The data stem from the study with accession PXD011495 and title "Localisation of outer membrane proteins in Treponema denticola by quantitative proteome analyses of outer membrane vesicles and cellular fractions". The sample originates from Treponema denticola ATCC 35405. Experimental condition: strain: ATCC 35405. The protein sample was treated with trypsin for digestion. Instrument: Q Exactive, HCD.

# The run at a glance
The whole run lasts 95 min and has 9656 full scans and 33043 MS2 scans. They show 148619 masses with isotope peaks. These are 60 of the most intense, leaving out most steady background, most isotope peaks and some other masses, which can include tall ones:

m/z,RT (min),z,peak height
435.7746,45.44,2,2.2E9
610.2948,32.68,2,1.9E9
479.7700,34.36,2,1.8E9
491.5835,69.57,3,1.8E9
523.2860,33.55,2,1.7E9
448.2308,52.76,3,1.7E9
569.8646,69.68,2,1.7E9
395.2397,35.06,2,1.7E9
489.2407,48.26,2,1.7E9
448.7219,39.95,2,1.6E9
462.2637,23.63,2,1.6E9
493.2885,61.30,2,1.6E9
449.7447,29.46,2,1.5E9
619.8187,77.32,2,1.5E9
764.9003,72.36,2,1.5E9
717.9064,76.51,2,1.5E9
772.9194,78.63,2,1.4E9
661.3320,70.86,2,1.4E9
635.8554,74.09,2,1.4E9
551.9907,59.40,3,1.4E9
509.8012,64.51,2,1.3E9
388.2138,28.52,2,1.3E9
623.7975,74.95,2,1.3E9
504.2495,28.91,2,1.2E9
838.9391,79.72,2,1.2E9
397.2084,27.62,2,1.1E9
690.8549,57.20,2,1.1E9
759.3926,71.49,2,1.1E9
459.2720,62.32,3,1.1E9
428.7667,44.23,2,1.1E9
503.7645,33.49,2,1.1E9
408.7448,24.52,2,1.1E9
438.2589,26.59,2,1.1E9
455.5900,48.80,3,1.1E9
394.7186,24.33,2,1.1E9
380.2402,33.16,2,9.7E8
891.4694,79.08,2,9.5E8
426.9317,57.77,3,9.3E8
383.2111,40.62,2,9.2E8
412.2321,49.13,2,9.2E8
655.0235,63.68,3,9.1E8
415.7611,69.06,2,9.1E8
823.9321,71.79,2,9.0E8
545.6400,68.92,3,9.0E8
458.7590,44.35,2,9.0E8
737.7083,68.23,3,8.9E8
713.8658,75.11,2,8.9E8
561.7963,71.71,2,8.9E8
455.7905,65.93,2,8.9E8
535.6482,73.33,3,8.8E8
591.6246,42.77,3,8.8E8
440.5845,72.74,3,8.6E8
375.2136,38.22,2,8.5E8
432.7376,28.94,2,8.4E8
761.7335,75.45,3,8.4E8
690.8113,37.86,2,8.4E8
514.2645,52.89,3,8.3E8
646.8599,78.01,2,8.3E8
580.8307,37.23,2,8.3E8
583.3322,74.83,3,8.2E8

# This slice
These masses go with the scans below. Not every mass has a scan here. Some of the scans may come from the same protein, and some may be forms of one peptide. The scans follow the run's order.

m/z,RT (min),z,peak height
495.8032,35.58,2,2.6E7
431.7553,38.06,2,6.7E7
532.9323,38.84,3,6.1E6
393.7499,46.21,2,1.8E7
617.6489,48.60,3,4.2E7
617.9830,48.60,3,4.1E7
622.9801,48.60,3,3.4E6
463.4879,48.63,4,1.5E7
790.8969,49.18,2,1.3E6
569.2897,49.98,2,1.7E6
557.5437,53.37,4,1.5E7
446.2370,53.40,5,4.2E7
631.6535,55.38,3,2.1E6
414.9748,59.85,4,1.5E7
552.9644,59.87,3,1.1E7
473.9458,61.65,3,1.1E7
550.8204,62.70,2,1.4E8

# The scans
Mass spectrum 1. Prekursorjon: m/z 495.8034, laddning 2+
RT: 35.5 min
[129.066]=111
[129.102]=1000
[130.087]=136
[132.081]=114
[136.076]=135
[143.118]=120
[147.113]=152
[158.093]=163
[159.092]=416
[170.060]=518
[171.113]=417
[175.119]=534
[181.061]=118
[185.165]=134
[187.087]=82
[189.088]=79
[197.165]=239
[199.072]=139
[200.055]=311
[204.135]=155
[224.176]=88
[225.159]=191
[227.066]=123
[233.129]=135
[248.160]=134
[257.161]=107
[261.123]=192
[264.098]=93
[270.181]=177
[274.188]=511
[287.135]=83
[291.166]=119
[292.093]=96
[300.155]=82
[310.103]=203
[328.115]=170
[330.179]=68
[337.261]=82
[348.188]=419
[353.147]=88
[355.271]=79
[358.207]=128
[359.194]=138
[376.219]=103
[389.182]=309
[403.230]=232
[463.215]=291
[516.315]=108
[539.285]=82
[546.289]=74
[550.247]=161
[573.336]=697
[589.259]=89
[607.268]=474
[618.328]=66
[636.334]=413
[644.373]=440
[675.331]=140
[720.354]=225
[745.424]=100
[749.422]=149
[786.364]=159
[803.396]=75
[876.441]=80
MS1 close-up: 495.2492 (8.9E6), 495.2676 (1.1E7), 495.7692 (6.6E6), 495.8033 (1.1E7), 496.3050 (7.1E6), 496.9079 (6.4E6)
Assigned peaks:
129.102  y1-H2O
130.087  y1-NH3
136.076  Imm-Y
147.113  y1
224.176  b2-H2O
225.159  b2-NH3
248.160  y2
337.261  b3-H2O
355.271  b3
358.207  y3-H2O
359.194  y3-NH3
376.219  y3
539.285  y4
618.328  y5-H2O
636.334  y5
749.422  y6
Candidate: KLLPYQTK
Certainty: 99%

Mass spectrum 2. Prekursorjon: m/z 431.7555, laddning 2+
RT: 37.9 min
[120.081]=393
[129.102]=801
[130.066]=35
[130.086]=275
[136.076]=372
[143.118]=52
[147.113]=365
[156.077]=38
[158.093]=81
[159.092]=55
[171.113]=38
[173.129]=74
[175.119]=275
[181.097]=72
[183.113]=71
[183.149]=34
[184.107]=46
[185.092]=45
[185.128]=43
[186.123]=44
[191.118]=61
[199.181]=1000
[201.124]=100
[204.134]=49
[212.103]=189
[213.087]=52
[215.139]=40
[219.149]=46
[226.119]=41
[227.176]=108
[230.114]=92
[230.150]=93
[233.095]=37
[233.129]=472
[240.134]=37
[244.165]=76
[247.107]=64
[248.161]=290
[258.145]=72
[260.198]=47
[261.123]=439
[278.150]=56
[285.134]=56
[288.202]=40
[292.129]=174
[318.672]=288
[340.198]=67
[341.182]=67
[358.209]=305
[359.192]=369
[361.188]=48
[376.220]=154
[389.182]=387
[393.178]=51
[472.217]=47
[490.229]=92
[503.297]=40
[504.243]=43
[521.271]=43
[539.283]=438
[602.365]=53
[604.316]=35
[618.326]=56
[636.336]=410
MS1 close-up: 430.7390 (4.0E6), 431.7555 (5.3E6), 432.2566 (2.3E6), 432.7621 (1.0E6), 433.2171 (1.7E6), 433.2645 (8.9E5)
Against scan 1, the neutral mass is about 128.10 Da lighter. Recurring here: scan 1's y1, y2, y3, y4 and y5. Shifted by that mass: that scan's b3 to 227.176 (b2 here).
Assigned peaks:
129.102  y1-H2O
130.086  y1-NH3
136.076  Imm-Y
147.113  y1
199.181  a2
212.103  internal QT-H2O
227.176  b2
230.114  internal QT
230.150  y2-H2O
233.129  internal PY-CO
248.161  y2
261.123  internal PY
292.129  internal YQ
318.672  y5++
358.209  y3-H2O
359.192  y3-NH3
376.220  y3
389.182  internal PYQ
393.178  internal YQT
490.229  internal PYQT
521.271  y4-H2O
539.283  y4
618.326  y5-H2O
636.336  y5
Candidate: LLPYQTK
Certainty: 90%

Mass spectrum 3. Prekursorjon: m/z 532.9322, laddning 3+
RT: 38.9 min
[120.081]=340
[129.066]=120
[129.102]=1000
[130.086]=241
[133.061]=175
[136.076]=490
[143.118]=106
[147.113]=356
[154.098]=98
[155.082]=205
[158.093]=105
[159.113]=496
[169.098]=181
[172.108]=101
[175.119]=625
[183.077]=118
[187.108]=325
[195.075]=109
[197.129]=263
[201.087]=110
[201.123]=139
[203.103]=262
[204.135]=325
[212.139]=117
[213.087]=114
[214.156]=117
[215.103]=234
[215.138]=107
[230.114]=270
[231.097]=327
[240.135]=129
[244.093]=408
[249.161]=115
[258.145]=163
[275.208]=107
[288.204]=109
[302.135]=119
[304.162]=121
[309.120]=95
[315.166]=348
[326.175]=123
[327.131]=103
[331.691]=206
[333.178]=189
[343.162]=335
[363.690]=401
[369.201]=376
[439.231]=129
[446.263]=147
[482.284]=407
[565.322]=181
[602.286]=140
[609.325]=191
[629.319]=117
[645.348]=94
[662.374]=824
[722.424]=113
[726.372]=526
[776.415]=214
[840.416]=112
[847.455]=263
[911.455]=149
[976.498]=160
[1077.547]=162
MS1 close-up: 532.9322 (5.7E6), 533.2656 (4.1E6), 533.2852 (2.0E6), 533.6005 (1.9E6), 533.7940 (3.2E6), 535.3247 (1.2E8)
Assigned peaks:
158.093  y1-NH3
175.119  y1
187.108  a2
215.103  b2
302.135  internal TEA
315.166  y5++
331.691  y6-CH4SO++
343.162  b3
363.690  y6++
369.201  y3
482.284  y4
565.322  y5-CH4SO
629.319  y5
662.374  y6-CH4SO
726.372  y6
776.415  y7-CH4SO
840.416  y7
847.455  y8-CH4SO
911.455  y8
976.498  y9-CH4SO
1077.547  y10-CH4SO
Candidate: VDQLTEANPM(+15.99)LGHR
Certainty: 99%

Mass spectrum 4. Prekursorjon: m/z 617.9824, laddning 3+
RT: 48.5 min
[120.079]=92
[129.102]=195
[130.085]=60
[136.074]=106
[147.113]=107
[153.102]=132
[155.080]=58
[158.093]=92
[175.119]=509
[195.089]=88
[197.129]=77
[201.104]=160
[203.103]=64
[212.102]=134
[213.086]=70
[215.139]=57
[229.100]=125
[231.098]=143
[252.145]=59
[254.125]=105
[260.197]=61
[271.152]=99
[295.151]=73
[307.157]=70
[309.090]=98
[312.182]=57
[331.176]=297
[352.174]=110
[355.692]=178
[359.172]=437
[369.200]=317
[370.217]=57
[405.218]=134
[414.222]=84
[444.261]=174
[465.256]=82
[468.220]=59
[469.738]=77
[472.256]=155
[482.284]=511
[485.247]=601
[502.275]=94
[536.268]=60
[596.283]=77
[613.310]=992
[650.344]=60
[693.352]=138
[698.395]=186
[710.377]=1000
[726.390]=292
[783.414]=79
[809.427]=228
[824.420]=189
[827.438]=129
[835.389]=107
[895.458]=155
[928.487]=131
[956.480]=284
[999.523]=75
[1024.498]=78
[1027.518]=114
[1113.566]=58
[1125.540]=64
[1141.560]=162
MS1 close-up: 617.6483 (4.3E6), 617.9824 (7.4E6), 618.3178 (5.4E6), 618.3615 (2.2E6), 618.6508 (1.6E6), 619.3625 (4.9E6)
Assigned peaks:
158.093  y1-NH3
175.119  y1
195.089  internal GH
197.129  internal LT-H2O
201.104  internal PM-CO
203.103  internal TE-CO
212.102  internal NP
213.086  internal TE-H2O
215.139  internal LT
229.100  internal PM
231.098  internal TE
254.125  b2-NH3
271.152  b2
295.151  y2-NH3
307.157  b5++
352.174  y3-NH3
355.692  y6++
369.200  y3
370.217  b3
405.218  b7-H2O++
414.222  b7++
465.256  y4-NH3
468.220  b4-NH3
469.738  b8-H2O++
482.284  y4
485.247  b4
536.268  internal PMLGH
596.283  b5-NH3
613.310  b5
693.352  y6-NH3
698.395  a6
710.377  y6
726.390  b6
809.427  b7-H2O
824.420  y7
827.438  b7
895.458  y8
928.487  a8
956.480  b8
999.523  a9
1024.498  y9
1027.518  b9
1113.566  a10
1125.540  y10
1141.560  b10
Candidate: NRVDQLTEANPMLGHR at M+1
Certainty: 99%

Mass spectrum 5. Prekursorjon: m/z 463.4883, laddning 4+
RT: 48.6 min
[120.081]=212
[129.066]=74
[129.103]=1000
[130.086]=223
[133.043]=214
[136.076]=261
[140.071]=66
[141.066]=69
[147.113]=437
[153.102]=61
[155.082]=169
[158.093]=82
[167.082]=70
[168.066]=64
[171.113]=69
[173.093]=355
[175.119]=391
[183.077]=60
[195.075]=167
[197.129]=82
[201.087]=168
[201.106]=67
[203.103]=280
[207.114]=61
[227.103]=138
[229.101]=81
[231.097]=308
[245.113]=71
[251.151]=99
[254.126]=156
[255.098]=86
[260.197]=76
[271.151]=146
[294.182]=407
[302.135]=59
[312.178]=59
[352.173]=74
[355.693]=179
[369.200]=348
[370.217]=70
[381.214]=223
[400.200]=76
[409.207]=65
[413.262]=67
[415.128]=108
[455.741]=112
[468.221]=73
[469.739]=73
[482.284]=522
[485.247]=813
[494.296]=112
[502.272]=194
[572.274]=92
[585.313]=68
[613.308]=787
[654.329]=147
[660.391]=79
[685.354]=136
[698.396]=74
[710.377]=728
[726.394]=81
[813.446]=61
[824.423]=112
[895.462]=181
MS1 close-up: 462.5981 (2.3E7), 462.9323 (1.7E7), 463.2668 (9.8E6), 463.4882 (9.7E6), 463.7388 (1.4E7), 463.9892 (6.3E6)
Compared with scan 3, this peptide measures about 254.15 Da heavier. Shared peaks include that scan's y1, y3 and y4.
Assigned peaks:
158.093  y1-NH3
171.113  internal LG
173.093  internal EA-CO
175.119  y1
183.077  internal EA-H2O
201.087  internal EA
201.106  internal PM-CO
203.103  internal TE-CO
229.101  internal PM
231.097  internal TE
254.126  b2-NH3
271.151  b2
302.135  internal TEA
312.178  y2
352.173  y3-NH3
355.693  y6++
369.200  y3
370.217  b3
468.221  b4-NH3
469.739  b8-H2O++
482.284  y4
485.247  b4
585.313  a5
613.308  b5
698.396  a6
710.377  y6
726.394  b6
824.423  y7
895.462  y8
Candidate: NRVDQLTEANPMLGHR
Certainty: 99%

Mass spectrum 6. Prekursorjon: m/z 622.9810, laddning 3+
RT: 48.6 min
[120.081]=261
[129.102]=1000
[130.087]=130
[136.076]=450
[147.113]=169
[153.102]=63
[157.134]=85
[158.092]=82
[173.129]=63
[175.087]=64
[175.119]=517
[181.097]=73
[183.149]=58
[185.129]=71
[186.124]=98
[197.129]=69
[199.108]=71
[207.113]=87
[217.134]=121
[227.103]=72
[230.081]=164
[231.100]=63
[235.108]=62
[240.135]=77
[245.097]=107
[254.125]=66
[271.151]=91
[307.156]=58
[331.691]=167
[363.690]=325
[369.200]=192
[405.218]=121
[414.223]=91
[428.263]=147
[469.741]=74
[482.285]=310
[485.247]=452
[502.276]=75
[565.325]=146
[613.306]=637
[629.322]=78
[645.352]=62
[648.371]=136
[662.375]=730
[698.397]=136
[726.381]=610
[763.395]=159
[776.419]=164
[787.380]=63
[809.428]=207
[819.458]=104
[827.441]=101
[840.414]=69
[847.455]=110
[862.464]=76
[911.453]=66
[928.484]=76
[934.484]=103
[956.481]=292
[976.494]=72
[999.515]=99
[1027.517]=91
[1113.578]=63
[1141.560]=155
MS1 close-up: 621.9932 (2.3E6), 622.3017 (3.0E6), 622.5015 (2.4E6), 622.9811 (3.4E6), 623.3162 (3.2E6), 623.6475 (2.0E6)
Compared with scan 5, the neutral mass is about 16.00 Da heavier. The peaks in common include scan 5's b2, b4, b5, y1, y3 and y4. Moved by the same mass, divided by the ion's charge: scan 5's y6++ to 363.690, y7 to 840.414, y8 to 911.453.
Assigned peaks:
158.092  y1-NH3
175.119  y1
231.100  internal TE
245.097  internal PM(+15.99)
254.125  b2-NH3
271.151  b2
307.156  b5++
331.691  y6-CH4SO++
363.690  y6++
369.200  y3
405.218  b7-H2O++
414.223  b7++
469.741  b8-H2O++
482.285  y4
485.247  b4
565.325  y5-CH4SO
613.306  b5
629.322  y5
662.375  y6-CH4SO
776.419  y7-CH4SO
809.428  b7-H2O
827.441  b7
840.414  y7
847.455  y8-CH4SO
911.453  y8
928.484  a8
956.481  b8
976.494  y9-CH4SO
1027.517  b9
1141.560  b10
Candidate: NRVDQLTEANPM(+15.99)LGHR
Certainty: 99%

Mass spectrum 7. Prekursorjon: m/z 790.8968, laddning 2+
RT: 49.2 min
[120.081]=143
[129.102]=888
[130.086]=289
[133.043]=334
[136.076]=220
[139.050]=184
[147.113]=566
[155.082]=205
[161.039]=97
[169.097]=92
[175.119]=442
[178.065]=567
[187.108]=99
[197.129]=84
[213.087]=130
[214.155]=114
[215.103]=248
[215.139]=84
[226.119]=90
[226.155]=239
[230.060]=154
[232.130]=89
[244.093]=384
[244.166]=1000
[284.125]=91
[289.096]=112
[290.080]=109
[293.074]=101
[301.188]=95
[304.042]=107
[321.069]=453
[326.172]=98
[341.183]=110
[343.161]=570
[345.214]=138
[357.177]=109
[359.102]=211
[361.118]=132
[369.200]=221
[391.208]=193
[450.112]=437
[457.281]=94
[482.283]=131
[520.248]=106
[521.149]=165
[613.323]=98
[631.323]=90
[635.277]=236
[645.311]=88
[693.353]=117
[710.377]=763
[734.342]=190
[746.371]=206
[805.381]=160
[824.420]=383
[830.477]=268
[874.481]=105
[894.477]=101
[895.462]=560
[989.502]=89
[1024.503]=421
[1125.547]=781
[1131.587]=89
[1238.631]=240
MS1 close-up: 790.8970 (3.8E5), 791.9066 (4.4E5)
Against scan 3, the neutral mass is about 16.00 Da lighter. Recurring here: that scan's b2, b3, y1, y3 and y4. Shifted by that mass: that scan's y5 to 613.323, y6 to 710.377, y7 to 824.420, y8 to 895.462.
Assigned peaks:
175.119  y1
187.108  a2
215.103  b2
343.161  b3
357.177  internal DQL
369.200  y3
482.283  y4
613.323  y5
693.353  y6-NH3
710.377  y6
824.420  y7
895.462  y8
1024.503  y9
1125.547  y10
1238.631  y11
Candidate: VDQLTEANPMLGHR
Certainty: 99%

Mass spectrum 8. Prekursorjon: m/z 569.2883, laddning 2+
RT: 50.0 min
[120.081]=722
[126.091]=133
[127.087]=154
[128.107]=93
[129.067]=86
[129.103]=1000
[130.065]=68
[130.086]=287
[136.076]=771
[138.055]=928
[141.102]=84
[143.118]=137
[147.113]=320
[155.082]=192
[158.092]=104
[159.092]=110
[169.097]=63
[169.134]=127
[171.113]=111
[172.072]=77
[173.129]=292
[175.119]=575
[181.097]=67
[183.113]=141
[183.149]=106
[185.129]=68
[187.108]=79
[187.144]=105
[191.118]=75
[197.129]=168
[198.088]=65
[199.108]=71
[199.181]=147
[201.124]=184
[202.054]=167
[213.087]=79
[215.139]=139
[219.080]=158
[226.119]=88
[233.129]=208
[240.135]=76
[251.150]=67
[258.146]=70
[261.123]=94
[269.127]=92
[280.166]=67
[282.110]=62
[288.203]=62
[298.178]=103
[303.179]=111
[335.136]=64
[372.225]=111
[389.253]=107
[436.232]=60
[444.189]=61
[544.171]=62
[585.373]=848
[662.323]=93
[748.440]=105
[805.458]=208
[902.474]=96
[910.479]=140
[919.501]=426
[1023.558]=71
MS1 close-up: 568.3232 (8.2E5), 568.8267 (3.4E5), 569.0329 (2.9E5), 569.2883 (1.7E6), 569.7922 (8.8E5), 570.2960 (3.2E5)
Assigned peaks:
136.076  Imm-Y
155.082  b2-CH4SO
158.092  y1-NH3
175.119  y1
219.080  b2
269.127  b3-CH4SO
280.166  internal PVT-H2O
288.203  y2
298.178  internal PVT
335.136  internal NGY
372.225  y3-NH3
389.253  y3
585.373  y5
748.440  y6
805.458  y7
902.474  y8-NH3
919.501  y8
Candidate: AM(+15.99)NGYPVTIR
Certainty: 99%

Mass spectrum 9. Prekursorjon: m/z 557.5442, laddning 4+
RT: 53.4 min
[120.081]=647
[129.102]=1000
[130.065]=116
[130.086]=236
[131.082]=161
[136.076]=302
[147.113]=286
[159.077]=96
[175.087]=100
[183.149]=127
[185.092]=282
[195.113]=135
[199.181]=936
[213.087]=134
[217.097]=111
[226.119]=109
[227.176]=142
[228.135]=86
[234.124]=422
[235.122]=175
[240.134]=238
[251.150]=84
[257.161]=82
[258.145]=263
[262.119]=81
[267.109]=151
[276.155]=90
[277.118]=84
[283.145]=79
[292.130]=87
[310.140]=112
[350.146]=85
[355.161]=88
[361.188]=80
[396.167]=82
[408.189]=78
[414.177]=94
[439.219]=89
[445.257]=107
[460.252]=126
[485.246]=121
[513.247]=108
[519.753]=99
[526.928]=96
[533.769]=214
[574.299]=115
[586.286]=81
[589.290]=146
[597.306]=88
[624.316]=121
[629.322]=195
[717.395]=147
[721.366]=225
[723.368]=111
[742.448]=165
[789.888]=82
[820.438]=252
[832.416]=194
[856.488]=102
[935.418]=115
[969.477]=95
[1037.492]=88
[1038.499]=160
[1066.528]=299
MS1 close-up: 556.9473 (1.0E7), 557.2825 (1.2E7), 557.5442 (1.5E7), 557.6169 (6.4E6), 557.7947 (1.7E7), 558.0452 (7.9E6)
Assigned peaks:
120.081  Imm-F
129.102  y1-H2O
130.086  y1-NH3
147.113  y1
185.092  internal DP-CO
195.113  internal PP
199.181  a2
213.087  internal DP
227.176  b2
235.122  internal PH
251.150  internal LH
257.161  y2-H2O
258.145  y2-NH3
267.109  internal HE
277.118  internal EF
310.140  internal DPP
350.146  internal PHD
396.167  internal HEF-H2O
414.177  internal HEF
445.257  internal PPLH
460.252  y4
485.246  y8++
513.247  internal HEFV
526.928  y13+++
533.769  y9++
574.299  y10-H2O++
589.290  y5
624.316  internal PLHEF
629.322  y16+++
717.395  y6
721.366  internal PPLHEF
789.888  y13++
832.416  y7
969.477  y8
1066.528  y9
Candidate: LIDPPLHEFVPHDKEGQQK
Certainty: 99%

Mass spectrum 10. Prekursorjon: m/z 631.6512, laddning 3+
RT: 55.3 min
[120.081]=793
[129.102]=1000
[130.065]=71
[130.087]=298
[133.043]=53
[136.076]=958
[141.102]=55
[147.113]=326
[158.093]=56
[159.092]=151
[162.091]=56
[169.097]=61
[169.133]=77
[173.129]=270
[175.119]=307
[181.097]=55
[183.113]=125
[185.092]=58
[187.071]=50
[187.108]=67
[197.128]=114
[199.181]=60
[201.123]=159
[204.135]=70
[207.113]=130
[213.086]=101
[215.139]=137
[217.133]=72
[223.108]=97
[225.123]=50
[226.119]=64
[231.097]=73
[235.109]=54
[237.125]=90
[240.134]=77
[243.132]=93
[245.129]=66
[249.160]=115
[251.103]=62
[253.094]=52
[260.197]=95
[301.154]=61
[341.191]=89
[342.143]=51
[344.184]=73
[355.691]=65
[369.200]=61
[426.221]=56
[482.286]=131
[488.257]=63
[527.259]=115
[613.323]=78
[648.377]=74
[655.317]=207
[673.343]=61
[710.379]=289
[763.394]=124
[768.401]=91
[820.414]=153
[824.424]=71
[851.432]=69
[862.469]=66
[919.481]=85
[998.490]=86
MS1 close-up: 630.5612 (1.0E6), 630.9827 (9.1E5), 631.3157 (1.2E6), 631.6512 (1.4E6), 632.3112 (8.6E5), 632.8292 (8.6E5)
Compared with scan 5, this peptide measures about 42.01 Da heavier. Recurring here: that scan's y1, y3, y4, y6, y6++ and y7. Moved by the same mass: that scan's b4 to 527.259, b5 to 655.317, b6 to 768.401.
Assigned peaks:
158.093  y1-NH3
175.119  y1
355.691  y6++
369.200  y3
426.221  b7-H2O++
482.286  y4
527.259  b4
613.323  y5
655.317  b5
710.379  y6
768.401  b6
824.424  y7
851.432  b7-H2O
998.490  b8
Candidate: (+42.01)-NRVDQLTEANPMLGHR
Certainty: 70%
Other candidates: anything else (30%)

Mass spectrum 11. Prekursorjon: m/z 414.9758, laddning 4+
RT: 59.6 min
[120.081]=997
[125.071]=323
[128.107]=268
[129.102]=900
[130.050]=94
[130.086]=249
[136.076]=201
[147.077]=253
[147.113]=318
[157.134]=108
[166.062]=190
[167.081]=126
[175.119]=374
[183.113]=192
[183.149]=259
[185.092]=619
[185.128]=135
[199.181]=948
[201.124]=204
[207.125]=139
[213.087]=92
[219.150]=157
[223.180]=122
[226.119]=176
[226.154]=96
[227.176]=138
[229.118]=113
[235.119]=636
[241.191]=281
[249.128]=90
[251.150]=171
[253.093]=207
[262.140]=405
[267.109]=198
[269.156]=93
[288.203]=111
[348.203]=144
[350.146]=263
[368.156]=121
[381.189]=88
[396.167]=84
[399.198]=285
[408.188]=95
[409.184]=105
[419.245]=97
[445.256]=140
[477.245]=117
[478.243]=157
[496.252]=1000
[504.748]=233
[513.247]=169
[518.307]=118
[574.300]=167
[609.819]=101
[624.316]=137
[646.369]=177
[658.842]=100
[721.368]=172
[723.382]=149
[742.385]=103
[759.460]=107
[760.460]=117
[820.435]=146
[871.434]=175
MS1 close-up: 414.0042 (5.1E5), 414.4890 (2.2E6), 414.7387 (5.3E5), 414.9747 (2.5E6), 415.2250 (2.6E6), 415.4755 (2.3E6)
Compared with scan 9, this peptide measures about 570.27 Da lighter. The peaks in common include that scan's b2 and y1. Moved by the same mass, divided by the ion's charge: scan 9's y7 to 262.140 (y2 here), y8 to 399.198 (y3 here), y9 to 496.252 (y4 here), y13++ to 504.748 (y8++ here).
Assigned peaks:
120.081  Imm-F
129.102  y1-H2O
130.086  y1-NH3
147.113  y1
199.181  a2
227.176  b2
262.140  y2
348.203  internal PLH
350.146  internal PHD
381.189  y3-H2O
399.198  y3
445.256  internal PPLH
477.245  internal PLHE
478.243  y4-H2O
496.252  y4
504.748  y8++
513.247  internal HEFV
574.300  internal PPLHE
609.819  y10++
624.316  internal PLHEF
721.368  internal PPLHEF
723.382  internal PLHEFV
742.385  y6
871.434  y7
Candidate: LIDPPLHEFVPHDK
Certainty: 99%

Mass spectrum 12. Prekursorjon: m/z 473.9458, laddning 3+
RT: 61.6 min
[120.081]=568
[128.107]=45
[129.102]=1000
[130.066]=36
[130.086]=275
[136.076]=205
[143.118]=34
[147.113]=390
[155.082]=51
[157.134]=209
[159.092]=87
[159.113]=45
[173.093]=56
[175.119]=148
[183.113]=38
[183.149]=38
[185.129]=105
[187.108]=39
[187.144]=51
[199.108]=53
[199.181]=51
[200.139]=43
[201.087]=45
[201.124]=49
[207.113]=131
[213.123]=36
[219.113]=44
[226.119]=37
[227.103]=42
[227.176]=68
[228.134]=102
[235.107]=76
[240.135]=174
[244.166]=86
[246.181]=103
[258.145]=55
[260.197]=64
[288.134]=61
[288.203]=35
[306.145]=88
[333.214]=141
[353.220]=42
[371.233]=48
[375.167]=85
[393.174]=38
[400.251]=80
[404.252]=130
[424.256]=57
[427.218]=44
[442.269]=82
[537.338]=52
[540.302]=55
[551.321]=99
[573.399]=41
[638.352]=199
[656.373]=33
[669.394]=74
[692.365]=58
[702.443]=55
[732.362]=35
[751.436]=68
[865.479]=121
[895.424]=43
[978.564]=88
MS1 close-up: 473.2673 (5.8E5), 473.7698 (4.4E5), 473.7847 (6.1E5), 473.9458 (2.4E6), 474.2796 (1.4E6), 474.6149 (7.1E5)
Assigned peaks:
120.081  Imm-F
129.102  y1-H2O
130.086  y1-NH3
147.113  y1
157.134  a2
159.113  internal SV-CO
173.093  internal AE-CO
183.113  internal IS-H2O
185.129  b2
187.108  internal SV
200.139  internal LN-CO
201.087  internal AE
201.124  internal IS
207.113  internal SF-CO
213.123  b4-NH3++
219.113  internal FA
228.134  internal LN
235.107  internal SF
240.135  internal EK-H2O
246.181  y2
258.145  internal EK
288.134  internal SFA-H2O
306.145  internal SFA
333.214  y3
393.174  internal SFAS
404.252  y4
424.256  b4-H2O
442.269  b4
537.338  b5-H2O
551.321  y5
638.352  y6
669.394  b6
751.436  y7
865.479  y8
978.564  y9
Candidate: LAEKLNISFASVK
Certainty: 99%

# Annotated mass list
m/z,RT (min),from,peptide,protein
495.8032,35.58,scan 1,KLLPYQTK,ppdK
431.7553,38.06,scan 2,LLPYQTK,ppdK
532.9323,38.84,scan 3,VDQLTEANPM(+15.99)LGHR,ppdK
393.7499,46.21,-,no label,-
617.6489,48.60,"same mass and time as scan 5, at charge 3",NRVDQLTEANPMLGHR,ppdK
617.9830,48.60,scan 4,NRVDQLTEANPMLGHR at M+1,ppdK
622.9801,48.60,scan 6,NRVDQLTEANPM(+15.99)LGHR,ppdK
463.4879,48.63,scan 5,NRVDQLTEANPMLGHR,ppdK
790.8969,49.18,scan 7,VDQLTEANPMLGHR,ppdK
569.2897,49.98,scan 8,AM(+15.99)NGYPVTIR,ppdK
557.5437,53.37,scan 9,LIDPPLHEFVPHDKEGQQK,ppdK
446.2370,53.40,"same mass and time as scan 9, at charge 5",LIDPPLHEFVPHDKEGQQK,ppdK
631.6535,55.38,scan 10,(+42.01)-NRVDQLTEANPMLGHR (uncertain),"ppdK, if the peptide is right"
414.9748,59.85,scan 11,LIDPPLHEFVPHDK,ppdK
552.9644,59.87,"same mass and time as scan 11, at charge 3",LIDPPLHEFVPHDK,ppdK
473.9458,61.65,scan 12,LAEKLNISFASVK,ppdK
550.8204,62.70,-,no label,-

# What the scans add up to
- Scans 1, 2, 3, 4, 5, 6, 7, 8, 9, 11 and 12: 8 peptides of Pyruvate, phosphate dikinase (ppdK, Q73MK7). These scans cover residues 611-618 and 626-683 of its 933 residues. Scan 10 may belong here too.